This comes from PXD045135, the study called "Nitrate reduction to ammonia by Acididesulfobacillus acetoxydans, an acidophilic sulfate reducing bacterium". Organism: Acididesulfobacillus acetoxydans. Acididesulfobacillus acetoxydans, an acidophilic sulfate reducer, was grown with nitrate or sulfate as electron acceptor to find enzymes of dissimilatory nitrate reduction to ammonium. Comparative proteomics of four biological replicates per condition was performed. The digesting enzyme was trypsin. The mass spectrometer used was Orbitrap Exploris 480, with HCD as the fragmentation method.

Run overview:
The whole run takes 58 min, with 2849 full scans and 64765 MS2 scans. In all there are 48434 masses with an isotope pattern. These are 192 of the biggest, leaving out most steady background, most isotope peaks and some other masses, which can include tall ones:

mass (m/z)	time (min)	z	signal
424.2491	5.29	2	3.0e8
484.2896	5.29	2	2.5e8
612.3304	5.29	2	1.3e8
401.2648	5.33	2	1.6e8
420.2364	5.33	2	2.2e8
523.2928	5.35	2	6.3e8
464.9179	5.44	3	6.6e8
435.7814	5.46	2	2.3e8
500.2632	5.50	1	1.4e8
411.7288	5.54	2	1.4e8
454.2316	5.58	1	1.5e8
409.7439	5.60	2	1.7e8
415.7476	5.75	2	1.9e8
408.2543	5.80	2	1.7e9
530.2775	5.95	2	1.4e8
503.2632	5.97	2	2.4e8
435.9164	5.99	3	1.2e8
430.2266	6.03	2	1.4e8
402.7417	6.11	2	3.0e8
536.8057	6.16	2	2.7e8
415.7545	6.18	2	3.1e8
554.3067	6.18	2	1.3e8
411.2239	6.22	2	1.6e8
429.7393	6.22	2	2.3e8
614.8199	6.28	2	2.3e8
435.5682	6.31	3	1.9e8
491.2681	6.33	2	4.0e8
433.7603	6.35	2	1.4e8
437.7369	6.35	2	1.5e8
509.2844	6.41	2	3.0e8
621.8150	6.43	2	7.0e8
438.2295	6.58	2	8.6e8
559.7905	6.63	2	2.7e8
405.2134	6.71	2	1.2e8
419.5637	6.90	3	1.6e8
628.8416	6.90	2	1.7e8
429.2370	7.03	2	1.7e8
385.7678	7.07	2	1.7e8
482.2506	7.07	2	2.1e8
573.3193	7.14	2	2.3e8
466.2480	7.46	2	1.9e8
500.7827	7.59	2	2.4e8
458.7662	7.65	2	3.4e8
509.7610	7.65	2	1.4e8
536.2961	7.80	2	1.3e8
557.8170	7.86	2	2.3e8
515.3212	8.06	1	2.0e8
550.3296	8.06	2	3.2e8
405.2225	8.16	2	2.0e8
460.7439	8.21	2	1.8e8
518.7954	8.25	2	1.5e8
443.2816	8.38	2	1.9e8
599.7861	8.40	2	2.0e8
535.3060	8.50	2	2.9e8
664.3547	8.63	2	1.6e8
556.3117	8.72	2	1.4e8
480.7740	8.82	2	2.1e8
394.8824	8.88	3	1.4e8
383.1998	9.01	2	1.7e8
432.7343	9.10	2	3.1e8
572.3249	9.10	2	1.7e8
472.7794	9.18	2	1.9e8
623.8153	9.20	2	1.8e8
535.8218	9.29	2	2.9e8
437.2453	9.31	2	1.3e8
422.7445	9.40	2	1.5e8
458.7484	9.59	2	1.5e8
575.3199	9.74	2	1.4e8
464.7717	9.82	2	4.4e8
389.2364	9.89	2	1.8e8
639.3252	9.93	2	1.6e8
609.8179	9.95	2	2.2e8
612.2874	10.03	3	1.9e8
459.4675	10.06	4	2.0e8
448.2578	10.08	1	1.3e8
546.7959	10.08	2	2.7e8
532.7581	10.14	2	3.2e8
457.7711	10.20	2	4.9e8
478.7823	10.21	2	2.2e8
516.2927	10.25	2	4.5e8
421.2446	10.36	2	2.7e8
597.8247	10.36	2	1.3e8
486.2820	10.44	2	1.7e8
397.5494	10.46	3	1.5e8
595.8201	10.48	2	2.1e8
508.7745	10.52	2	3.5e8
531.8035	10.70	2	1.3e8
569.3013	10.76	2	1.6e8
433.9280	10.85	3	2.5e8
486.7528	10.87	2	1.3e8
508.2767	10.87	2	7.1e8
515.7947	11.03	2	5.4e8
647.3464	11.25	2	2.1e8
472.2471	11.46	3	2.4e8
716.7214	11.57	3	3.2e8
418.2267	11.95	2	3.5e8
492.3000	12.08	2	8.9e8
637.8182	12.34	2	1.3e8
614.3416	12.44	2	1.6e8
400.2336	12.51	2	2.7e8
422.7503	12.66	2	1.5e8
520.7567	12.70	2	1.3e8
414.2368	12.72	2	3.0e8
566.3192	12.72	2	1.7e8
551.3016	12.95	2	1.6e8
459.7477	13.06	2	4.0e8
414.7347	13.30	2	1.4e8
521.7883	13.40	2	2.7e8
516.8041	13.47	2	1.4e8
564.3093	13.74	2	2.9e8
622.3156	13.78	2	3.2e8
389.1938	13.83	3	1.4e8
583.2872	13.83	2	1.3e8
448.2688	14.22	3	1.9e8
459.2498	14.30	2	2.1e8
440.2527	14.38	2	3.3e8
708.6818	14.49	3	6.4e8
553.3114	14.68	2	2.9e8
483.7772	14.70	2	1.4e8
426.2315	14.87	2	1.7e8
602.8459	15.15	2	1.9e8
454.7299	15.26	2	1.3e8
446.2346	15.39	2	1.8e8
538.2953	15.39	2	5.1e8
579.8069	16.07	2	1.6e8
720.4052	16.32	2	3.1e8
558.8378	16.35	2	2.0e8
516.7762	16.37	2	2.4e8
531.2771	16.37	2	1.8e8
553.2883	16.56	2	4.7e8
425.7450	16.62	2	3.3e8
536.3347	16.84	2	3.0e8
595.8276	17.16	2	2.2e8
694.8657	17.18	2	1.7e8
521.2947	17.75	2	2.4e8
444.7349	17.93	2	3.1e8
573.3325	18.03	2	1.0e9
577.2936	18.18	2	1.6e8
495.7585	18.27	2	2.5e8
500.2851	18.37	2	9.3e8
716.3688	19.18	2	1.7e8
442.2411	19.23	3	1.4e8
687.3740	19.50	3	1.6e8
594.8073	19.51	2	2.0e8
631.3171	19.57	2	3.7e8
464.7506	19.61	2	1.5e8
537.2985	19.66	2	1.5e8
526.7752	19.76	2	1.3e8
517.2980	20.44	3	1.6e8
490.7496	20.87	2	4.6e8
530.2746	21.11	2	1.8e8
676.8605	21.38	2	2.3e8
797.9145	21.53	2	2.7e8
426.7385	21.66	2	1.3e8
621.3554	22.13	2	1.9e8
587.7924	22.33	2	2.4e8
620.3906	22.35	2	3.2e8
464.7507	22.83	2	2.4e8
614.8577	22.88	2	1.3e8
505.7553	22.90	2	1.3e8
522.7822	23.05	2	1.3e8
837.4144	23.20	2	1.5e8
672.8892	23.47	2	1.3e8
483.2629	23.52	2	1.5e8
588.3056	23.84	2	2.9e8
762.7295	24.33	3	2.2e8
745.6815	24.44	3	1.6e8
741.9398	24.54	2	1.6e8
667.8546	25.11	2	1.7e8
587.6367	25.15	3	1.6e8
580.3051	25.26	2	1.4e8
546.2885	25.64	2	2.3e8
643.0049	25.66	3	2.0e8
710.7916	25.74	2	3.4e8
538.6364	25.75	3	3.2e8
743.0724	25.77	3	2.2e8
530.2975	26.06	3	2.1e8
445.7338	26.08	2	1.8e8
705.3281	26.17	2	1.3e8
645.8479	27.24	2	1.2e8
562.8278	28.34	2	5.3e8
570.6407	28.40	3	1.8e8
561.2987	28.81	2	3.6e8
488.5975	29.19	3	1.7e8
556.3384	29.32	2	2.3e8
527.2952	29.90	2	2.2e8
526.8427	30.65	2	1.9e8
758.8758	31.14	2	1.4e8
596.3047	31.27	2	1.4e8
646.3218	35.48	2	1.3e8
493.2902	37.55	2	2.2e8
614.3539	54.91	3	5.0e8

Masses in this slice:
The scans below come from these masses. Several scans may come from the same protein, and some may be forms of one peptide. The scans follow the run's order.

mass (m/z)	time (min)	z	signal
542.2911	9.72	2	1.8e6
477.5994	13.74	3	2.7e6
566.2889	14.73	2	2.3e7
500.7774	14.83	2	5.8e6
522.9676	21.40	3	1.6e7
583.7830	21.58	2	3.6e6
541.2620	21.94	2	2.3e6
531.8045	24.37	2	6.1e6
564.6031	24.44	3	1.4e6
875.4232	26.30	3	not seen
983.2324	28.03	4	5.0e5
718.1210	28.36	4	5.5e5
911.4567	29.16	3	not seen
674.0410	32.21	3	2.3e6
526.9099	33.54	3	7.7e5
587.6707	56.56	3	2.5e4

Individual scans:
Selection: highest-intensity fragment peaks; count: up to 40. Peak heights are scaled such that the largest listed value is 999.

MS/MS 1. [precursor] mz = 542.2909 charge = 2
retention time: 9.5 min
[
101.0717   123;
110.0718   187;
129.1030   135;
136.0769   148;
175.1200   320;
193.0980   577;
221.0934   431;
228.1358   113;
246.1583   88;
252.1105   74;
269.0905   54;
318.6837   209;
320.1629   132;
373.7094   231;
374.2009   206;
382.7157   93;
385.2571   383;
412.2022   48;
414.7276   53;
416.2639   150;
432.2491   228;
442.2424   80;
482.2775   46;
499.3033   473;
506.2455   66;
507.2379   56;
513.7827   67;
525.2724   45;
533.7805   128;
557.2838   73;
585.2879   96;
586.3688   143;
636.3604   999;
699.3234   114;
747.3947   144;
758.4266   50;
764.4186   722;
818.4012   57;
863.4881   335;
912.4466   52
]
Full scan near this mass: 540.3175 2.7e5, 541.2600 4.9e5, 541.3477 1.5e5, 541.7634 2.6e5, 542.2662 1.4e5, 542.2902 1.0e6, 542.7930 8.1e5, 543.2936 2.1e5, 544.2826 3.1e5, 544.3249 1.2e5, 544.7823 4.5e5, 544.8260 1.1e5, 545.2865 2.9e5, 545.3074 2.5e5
Ion assignments:
y1 +R	175.1200
y3 +PL	385.2571
y4 +N	499.3033
y5 +H	636.3604
y5²⁺	318.6837
y6 +Q	764.4186
y6²⁺	382.7157
y7 +V	863.4881
y7²⁺	432.2491
y8²⁺ +Y	513.7827
b2 +GY	221.0934
b3 +V	320.1629
b5 +QH	585.2879
b6 +N	699.3234
y4-NH3	482.2775
y6-NH3	747.3947
y6-NH3²⁺	374.2009
a2	193.0980
a5	557.2838
prec-NH3²⁺	533.7805
internal VQ	228.1358
internal HN	252.1105
immonium Q	101.0717
immonium H	110.0718
immonium Y	136.0769
Putative peptide: GYVQHNPLR (confidence 0.99)

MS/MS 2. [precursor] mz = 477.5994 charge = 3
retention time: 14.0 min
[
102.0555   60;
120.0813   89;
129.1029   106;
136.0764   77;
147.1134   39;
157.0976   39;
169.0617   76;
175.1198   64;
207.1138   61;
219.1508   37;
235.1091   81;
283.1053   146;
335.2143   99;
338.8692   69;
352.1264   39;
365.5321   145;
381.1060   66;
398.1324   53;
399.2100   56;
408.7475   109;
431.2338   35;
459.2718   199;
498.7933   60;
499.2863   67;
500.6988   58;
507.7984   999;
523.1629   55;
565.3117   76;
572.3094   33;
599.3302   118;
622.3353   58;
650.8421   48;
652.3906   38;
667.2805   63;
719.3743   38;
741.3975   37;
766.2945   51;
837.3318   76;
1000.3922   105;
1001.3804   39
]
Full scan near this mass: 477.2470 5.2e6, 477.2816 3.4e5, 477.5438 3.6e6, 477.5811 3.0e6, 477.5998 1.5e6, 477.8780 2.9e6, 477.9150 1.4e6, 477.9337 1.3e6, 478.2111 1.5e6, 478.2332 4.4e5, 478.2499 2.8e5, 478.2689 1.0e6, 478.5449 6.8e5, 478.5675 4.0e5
Ion assignments:
y1 +R	175.1198
y3 +HS	399.2100
y5 +TV	599.3302
b5	572.3094
b6 +F	719.3743
immonium E	102.0555
immonium F	120.0813
Putative peptide: KTNVEFITVHSR (confidence 0.90)

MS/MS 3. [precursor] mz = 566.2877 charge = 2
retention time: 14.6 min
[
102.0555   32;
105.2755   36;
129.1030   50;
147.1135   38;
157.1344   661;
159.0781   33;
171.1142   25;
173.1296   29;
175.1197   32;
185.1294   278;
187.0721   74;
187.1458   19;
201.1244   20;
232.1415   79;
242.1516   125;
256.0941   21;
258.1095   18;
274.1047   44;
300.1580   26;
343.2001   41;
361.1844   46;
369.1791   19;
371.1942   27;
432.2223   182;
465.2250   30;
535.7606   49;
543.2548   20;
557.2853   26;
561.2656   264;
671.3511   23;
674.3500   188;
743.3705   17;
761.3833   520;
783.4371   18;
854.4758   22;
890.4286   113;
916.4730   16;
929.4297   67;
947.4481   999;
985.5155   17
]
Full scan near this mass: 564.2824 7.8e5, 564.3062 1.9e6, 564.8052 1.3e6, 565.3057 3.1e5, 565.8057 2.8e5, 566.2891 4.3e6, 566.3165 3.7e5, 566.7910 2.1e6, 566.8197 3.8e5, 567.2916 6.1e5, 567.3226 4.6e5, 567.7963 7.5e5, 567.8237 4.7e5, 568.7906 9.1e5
Ion assignments:
y1 +R	175.1197
y2 +G	232.1415
y3 +E	361.1844
y4 +A	432.2223
y5 +E	561.2656
y6 +L	674.3500
y7 +S	761.3833
y8 +E	890.4286
y9 +G	947.4481
b2 +AL	185.1294
b3 +G	242.1516
b4 +E	371.1942
y5-H2O	543.2548
y7-H2O	743.3705
y9-H2O	929.4297
y9-H2O²⁺	465.2250
a2	157.1344
a4	343.2001
prec-H2O²⁺	557.2853
internal GE-CO	159.0781
internal LG	171.1142
internal SL-CO	173.1296
internal GE	187.0721
internal SL	201.1244
internal GES-H2O	256.0941
internal AEG	258.1095
internal GES	274.1047
internal LGE	300.1580
immonium E	102.0555
Putative peptide: ALGESLEAEGR (confidence 0.99)

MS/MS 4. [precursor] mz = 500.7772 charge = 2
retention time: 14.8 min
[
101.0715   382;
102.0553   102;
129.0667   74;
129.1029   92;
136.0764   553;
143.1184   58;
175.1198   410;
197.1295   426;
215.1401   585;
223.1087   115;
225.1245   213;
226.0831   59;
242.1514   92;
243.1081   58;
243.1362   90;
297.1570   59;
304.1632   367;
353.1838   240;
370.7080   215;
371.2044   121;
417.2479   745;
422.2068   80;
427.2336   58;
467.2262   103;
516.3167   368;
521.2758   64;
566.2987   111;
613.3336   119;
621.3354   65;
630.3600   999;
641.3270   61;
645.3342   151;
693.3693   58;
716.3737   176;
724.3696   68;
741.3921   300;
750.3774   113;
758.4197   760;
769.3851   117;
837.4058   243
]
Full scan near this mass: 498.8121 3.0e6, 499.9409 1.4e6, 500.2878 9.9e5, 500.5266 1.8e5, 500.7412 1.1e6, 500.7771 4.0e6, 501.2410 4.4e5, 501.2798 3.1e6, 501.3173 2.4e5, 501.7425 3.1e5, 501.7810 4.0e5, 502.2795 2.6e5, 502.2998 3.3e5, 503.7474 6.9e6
Ion assignments:
y1 +R	175.1198
y2 +E	304.1632
y3 +I	417.2479
y4 +V	516.3167
y5 +N	630.3600
y6 +Q	758.4197
b2 +EL	243.1362
y5-NH3	613.3336
y6-NH3	741.3921
y6-H2O²⁺	370.7080
y6-NH3²⁺	371.2044
b2-H2O	225.1245
b3-H2O	353.1838
b4-H2O	467.2262
b5-H2O	566.2987
a1	102.0553
a2	215.1401
internal LQ	242.1514
internal QN	243.1081
immonium Q	101.0715
Putative peptide: ELQNVIER (confidence 0.98)

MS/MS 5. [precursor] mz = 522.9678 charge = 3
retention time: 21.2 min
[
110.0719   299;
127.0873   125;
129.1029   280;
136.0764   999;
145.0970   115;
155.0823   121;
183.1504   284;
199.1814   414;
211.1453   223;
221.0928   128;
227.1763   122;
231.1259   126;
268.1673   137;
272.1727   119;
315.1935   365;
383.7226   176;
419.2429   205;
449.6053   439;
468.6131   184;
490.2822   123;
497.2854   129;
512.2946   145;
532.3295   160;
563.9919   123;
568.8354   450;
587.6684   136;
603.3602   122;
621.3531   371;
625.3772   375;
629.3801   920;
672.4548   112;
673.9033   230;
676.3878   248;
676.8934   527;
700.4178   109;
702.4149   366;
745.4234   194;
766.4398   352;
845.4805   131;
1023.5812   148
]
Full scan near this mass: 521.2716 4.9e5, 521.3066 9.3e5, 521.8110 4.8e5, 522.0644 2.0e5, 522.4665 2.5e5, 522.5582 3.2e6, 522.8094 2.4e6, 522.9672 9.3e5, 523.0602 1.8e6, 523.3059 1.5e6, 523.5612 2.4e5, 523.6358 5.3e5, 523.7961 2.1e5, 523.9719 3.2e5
Ion assignments:
y2 +PR	272.1727
y3 +F	419.2429
y4 +L	532.3295
y5 +P	629.3801
y5²⁺	315.1935
y6 +H	766.4398
y6²⁺	383.7226
y8 +EK	1023.5812
y8²⁺	512.2946
y9²⁺ +I	568.8354
y10²⁺ +L	625.3772
y11²⁺ +P	673.9033
y11³⁺	449.6053
y12²⁺ +G	702.4149
y12³⁺	468.6131
b2 +YG	221.0928
internal GP-CO	127.0873
internal GP	155.0823
internal PL-CO	183.1504
internal LI-CO	199.1814
internal PL	211.1453
internal LI	227.1763
internal GPL	268.1673
immonium H	110.0719
immonium Y	136.0764
Putative peptide: YGPLIEKHPLFPR (confidence 0.99)

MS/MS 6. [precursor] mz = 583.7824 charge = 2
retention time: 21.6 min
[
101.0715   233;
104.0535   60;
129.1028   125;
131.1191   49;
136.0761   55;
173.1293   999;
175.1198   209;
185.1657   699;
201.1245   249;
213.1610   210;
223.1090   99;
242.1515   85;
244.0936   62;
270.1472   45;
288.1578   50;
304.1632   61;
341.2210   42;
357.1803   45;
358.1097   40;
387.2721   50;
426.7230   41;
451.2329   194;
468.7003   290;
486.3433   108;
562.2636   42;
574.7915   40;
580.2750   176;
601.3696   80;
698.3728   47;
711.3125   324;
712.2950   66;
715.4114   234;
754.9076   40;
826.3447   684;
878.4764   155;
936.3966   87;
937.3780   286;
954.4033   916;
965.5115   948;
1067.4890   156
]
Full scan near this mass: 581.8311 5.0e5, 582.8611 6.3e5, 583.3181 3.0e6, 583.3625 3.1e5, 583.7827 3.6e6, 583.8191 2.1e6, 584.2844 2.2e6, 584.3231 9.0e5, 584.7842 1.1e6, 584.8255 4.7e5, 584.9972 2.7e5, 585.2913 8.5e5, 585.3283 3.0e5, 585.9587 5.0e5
Ion assignments:
y1 +R	175.1198
y2 +E	304.1632
y3 +F	451.2329
y4 +E	580.2750
y5 +M	711.3125
y6 +D	826.3447
y7 +Q	954.4033
y8 +L	1067.4890
b2 +VL	213.1610
b3 +Q	341.2210
y4-H2O	562.2636
y7-H2O	936.3966
y7-NH3	937.3780
y7-H2O²⁺	468.7003
a2	185.1657
internal LQ	242.1515
internal QD	244.0936
internal LQD	357.1803
immonium Q	101.0715
immonium M	104.0535
Putative peptide: VLQDMEFER (confidence 0.99)
Likely co-fragmented peptide: TVSYNDVLVR, 2+, precursor 583.32. Ions: b2 201.1245, b3 288.1578, y3 387.2721, y4 486.3433, y5 601.3696, y6 715.4114, y7 878.4764, y8 965.5115

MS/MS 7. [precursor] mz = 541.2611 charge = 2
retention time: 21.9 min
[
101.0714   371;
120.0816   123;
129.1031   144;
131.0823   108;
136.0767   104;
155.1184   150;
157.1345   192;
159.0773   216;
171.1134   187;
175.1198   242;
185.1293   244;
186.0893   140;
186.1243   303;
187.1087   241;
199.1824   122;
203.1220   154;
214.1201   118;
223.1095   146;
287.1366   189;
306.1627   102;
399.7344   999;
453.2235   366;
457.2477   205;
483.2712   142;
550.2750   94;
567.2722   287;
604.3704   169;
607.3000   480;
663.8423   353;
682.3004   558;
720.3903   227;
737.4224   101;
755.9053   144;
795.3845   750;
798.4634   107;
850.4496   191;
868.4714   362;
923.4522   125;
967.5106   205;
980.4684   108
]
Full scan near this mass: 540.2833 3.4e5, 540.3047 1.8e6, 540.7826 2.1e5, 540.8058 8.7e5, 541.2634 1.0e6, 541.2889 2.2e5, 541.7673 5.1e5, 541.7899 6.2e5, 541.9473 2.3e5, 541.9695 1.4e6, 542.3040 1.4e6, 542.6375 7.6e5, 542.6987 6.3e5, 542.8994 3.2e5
Ion assignments:
y1 +R	175.1198
y2 +M	306.1627
y4 +NF	567.2722
y5 +D	682.3004
y6 +L	795.3845
y7 +Q	923.4522
y8 +G	980.4684
b2 +TG	159.0773
b3 +Q	287.1366
a2	131.0823
immonium Q	101.0714
immonium F	120.0816
Putative peptide: TGQLDNFMR (confidence 0.99)

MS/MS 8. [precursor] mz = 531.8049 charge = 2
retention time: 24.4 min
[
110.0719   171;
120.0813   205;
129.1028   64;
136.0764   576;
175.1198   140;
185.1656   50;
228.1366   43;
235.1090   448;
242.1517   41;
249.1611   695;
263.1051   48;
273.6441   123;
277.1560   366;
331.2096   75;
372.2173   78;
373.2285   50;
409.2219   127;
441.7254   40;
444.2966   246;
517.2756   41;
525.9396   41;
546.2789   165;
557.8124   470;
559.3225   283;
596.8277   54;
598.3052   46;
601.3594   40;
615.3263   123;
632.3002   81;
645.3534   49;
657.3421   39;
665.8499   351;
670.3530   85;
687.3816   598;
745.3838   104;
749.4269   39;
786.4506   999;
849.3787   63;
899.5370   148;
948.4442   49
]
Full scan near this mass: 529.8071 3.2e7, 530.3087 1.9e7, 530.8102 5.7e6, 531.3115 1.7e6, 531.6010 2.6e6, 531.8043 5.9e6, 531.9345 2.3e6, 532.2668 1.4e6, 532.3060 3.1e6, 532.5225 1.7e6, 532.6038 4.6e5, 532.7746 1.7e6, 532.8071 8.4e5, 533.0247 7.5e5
Ion assignments:
y1 +R	175.1198
y3 +GV	331.2096
y4 +L	444.2966
y5 +D	559.3225
y6 +Q	687.3816
y7 +V	786.4506
y8 +L	899.5370
b2 +YL	277.1560
y6-NH3	670.3530
a2	249.1611
internal VQ	228.1366
immonium Y	136.0764
Putative peptide: YLVQDLGVR (confidence 0.99)
Likely co-fragmented peptide: DFTDVRDVVHAYR, 3+, precursor 531.60. Ions: b2 263.1051, y3 409.2219, y4 546.2789, y5 645.3534, b7 849.3787, b8 948.4442

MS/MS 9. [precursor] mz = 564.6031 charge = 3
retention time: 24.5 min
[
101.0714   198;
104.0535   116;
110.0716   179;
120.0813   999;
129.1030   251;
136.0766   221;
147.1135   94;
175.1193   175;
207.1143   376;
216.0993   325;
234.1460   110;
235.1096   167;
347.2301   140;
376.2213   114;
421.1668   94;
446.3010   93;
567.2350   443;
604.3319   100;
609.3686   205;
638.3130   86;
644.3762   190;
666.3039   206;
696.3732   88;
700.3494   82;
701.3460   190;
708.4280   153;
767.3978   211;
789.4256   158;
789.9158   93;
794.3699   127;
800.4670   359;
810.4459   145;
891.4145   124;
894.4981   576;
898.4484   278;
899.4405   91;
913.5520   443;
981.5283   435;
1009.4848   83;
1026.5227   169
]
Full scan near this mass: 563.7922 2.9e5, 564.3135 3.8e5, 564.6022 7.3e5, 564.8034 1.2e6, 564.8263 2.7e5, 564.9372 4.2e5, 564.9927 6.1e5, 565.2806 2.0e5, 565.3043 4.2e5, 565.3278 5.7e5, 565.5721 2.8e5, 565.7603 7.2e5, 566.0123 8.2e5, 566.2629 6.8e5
Ion assignments:
y1 +K	147.1135
y3 +TQ	376.2213
y5 +DL	604.3319
y6 +Y	767.3978
b4	567.2350
b5 +V	666.3039
b6 +Q	794.3699
y1-H2O	129.1030
b3-H2O	421.1668
a5	638.3130
immonium Q	101.0714
immonium M	104.0535
immonium H	110.0716
immonium Y	136.0766
Putative peptide: HWDQVQMYDLTQK (confidence 0.99)
Likely co-fragmented peptide: FSGEVYVLSK, 2+, precursor 564.80. Ions: y2 234.1460, b2 235.1096, y3 347.2301, y4 446.3010, y5 609.3686, y8 894.4981, y9 981.5283

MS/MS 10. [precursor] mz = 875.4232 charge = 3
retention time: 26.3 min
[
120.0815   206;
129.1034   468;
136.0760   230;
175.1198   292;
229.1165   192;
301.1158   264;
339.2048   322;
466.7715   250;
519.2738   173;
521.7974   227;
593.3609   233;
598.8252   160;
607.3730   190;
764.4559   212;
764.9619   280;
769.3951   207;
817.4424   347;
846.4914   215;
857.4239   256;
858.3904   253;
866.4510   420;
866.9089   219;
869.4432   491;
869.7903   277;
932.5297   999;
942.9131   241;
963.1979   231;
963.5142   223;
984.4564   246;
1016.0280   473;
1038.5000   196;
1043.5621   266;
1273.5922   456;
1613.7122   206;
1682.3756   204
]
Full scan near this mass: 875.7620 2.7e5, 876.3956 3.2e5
Ion assignments: none made
Putative peptide: unassigned

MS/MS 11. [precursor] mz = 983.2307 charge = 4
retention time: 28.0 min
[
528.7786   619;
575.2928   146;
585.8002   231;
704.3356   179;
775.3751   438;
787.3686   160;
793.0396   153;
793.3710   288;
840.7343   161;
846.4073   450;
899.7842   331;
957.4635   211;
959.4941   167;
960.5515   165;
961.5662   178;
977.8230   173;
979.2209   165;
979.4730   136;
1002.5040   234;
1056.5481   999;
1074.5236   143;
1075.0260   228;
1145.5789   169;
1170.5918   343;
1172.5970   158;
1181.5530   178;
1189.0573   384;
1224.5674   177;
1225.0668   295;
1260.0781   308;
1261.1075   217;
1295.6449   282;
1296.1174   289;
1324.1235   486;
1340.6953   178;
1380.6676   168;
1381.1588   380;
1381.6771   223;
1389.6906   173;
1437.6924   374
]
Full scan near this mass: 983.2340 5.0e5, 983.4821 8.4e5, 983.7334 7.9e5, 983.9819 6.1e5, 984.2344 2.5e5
Ion assignments:
y6	575.2928
y7 +E	704.3356
y8 +A	775.3751
y9 +A	846.4073
y10 +L	959.4941
y11 +P	1056.5481
y11²⁺	528.7786
y14 +GLN	1340.6953
b9	1002.5040
b11 +PA	1170.5918
b11²⁺	585.8002
b18²⁺	957.4635
b20²⁺ +SF	1074.5236
b22²⁺ +ND	1189.0573
b22³⁺	793.0396
b23²⁺ +A	1224.5674
b24²⁺ +A	1260.0781
b26²⁺ +AG	1324.1235
b27²⁺ +L	1380.6676
b28²⁺ +N	1437.6924
b22³⁺ iso1	793.3710
b20²⁺ iso1	1075.0260
b23²⁺ iso1	1225.0668
b27²⁺ iso1	1381.1588
Putative peptide: ARLPSESFNPAAEGNRSESFNDAAAGLNPLAAENASAGR (confidence 0.90)

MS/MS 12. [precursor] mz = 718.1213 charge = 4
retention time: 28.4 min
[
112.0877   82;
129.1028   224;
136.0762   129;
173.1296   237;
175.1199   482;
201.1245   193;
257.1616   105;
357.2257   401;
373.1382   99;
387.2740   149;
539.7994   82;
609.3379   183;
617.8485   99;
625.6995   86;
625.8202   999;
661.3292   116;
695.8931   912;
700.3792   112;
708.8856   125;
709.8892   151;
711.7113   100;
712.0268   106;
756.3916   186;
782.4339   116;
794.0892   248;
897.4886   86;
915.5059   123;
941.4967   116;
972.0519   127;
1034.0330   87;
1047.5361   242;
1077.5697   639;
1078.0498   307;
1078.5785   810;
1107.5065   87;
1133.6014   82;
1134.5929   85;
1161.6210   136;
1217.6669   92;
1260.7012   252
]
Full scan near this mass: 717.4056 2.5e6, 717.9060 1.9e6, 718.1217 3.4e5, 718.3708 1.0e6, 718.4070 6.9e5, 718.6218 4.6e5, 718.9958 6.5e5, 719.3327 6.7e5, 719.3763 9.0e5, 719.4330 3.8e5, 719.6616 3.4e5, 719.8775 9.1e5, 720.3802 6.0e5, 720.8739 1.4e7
Ion assignments:
y1 +R	175.1199
y7	782.4339
y17²⁺	897.4886
y20²⁺ +GES	1034.0330
y22³⁺ +IS	756.3916
y23³⁺ +L	794.0892
b4-H2O	373.1382
immonium R-NH3	112.0877
Putative peptide: SDSTVLISGESGTGKELFAHAIHAASQR (confidence 0.60)

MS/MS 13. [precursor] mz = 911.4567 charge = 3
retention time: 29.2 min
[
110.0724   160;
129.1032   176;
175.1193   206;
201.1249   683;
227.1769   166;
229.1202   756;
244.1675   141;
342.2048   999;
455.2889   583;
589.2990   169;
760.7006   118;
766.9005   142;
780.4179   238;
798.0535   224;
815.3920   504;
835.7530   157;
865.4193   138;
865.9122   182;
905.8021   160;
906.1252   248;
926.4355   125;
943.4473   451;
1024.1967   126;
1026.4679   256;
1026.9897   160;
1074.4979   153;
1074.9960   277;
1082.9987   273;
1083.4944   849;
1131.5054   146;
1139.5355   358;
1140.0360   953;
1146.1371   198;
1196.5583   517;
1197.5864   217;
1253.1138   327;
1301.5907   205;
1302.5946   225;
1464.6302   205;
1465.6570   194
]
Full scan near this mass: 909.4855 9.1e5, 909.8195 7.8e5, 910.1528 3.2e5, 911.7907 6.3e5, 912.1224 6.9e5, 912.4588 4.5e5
Ion assignments:
y1 +R	175.1193
y5	589.2990
y7 +PE	815.3920
y8 +Q	943.4473
y11 +GWD	1301.5907
y12 +Y	1464.6302
y14²⁺ +HK	865.4193
y18²⁺	1082.9987
y19²⁺ +I	1139.5355
b2 +DI	229.1202
b3 +L	342.2048
b4 +L	455.2889
y8-NH3	926.4355
y18-NH3²⁺	1074.4979
a2	201.1249
internal IL	227.1769
immonium H	110.0724
y18-NH3²⁺ iso1	1074.9960
y19²⁺ iso1	1140.0360
y11 iso1	1302.5946
Putative peptide: DILLINTGYHKYGWDQPEADEVR (confidence 0.90)

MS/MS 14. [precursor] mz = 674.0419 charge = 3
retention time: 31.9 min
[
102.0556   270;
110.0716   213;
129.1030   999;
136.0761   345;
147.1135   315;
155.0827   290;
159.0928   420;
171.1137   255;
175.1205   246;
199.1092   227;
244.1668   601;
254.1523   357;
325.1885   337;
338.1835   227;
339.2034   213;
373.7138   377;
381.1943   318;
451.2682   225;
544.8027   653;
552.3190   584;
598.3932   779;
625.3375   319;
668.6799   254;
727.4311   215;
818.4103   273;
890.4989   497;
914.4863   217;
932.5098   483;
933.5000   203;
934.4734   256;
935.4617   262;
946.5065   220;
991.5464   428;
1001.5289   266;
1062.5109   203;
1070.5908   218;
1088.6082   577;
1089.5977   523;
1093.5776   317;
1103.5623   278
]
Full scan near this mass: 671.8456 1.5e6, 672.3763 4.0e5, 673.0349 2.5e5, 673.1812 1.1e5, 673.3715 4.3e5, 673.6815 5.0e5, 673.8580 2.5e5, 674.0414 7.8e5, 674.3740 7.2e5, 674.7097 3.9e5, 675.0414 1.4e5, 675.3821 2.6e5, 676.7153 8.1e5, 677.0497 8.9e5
Ion assignments:
y1 +K	147.1135
y5	598.3932
y6 +E	727.4311
y7 +Y	890.4989
y8 +T	991.5464
y9 +P	1088.6082
y9²⁺	544.8027
b3 +LSH	338.1835
b4 +L	451.2682
b5 +T	552.3190
b6²⁺ +P	325.1885
b7²⁺ +P	373.7138
b8 +W	932.5098
y1-H2O	129.1030
y9-H2O	1070.5908
b8-H2O	914.4863
internal TP-CO	171.1137
internal TP	199.1092
internal PLQ	339.2034
internal PPW	381.1943
immonium E	102.0556
immonium H	110.0716
immonium Y	136.0761
immonium W	159.0928
Putative peptide: LSHLTPPWPTYEPLQIK (confidence 0.99)

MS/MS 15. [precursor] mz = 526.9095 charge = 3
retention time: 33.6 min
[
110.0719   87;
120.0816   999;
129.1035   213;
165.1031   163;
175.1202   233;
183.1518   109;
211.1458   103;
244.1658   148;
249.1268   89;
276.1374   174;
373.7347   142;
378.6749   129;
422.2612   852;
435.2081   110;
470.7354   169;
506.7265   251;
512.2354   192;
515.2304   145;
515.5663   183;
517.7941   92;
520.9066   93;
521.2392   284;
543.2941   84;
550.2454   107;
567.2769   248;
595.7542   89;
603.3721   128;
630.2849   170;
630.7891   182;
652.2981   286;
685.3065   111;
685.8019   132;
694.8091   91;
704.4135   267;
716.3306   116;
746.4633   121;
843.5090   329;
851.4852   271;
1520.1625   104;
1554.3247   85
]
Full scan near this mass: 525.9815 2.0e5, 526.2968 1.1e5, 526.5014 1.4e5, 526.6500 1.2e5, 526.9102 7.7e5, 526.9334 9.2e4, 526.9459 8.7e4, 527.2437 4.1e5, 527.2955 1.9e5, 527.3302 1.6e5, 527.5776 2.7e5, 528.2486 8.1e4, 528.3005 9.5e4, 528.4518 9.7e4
Ion assignments:
y1 +R	175.1202
y4 +NFM	567.2769
y10²⁺	595.7542
y11²⁺ +L	652.2981
y12²⁺ +Q	716.3306
b2 +FQ	276.1374
y4-NH3	550.2454
b5-H2O	543.2941
prec-H2O³⁺	520.9066
prec-NH3³⁺	521.2392
immonium F	120.0816
Putative peptide: FQLATGQLDNFMR with a calcium ion in place of two protons (+37.947 Da); the site is not settled (confidence 0.40)

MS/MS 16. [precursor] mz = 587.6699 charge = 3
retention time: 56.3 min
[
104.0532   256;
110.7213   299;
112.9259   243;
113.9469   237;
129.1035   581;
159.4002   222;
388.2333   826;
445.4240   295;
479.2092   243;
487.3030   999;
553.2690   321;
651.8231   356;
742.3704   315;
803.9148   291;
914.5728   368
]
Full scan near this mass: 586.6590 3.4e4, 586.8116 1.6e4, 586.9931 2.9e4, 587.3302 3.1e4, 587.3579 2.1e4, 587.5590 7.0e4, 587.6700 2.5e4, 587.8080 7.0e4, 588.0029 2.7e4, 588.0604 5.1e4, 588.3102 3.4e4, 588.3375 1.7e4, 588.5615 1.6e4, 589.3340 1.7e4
Ion assignments:
y3 +NVR	388.2333
y4 +V	487.3030
Putative peptide: KVTRVGGNHPVEVNVR (confidence 0.60)

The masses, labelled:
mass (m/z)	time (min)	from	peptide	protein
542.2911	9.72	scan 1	GYVQHNPLR	dapF
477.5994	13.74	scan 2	KTNVEFITVHSR	dapF
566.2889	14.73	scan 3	ALGESLEAEGR	dapF
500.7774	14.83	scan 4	ELQNVIER	RNA polymerase sigma factor 54 interaction domain protein (A0A8S0W3N3)
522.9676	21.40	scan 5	YGPLIEKHPLFPR	dapF
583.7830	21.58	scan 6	VLQDMEFER	RNA polymerase sigma factor 54 interaction domain protein (A0A8S0W3N3)
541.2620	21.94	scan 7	TGQLDNFMR	rpmC
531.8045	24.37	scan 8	YLVQDLGVR	Antifreeze-like/N-acetylneuraminic acid synthase C-terminal (A0A8S0WRA5)
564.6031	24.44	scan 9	HWDQVQMYDLTQK	Arylformamidase (A0A8S0W2S5)
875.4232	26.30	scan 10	unassigned	-
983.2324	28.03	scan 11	ARLPSESFNPAAEGNRSESFNDAAAGLNPLAAENASAGR	Antifreeze-like/N-acetylneuraminic acid synthase C-terminal (A0A8S0WRA5)
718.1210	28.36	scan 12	SDSTVLISGESGTGKELFAHAIHAASQR (uncertain)	RNA polymerase sigma factor 54 interaction domain protein (A0A8S0W3N3), if the peptide is right
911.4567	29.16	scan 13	DILLINTGYHKYGWDQPEADEVR	Arylformamidase (A0A8S0W2S5)
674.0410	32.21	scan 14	LSHLTPPWPTYEPLQIK	Arylformamidase (A0A8S0W2S5)
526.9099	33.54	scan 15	FQLATGQLDNFMR and a calcium ion in place of two protons (+37.947 Da), position not fixed by the fragments (only a guess)	rpmC, if the peptide is right
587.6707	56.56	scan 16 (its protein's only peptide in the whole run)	KVTRVGGNHPVEVNVR (uncertain)	HTH-type transcriptional regulatory protein TyrR (A0A8S0X220), if the peptide is right (rests on one peptide)

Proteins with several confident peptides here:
- Scans 1, 2, 3 and 5: 4 peptides of Diaminopimelate epimerase (dapF, A0A8S0XCU0). These scans cover residues 82-90, 246-256 and 285-309 of its 412 residues.
- Scans 4 and 6: 2 peptides of RNA polymerase sigma factor 54 interaction domain protein (DEACI_2528, A0A8S0W3N3). These scans cover residues 416-424 and 520-527 of its 607 residues. Scan 12 may belong here too.
- Scans 8 and 11: 2 peptides of Antifreeze-like/N-acetylneuraminic acid synthase C-terminal (DEACI_2064, A0A8S0WRA5). These scans cover residues 62-100 and 164-172 of its 426 residues.
- Scans 9, 13 and 14: 3 peptides of Arylformamidase (DEACI_1601, A0A8S0W2S5). These scans cover residues 4-33 and 113-135 of its 261 residues.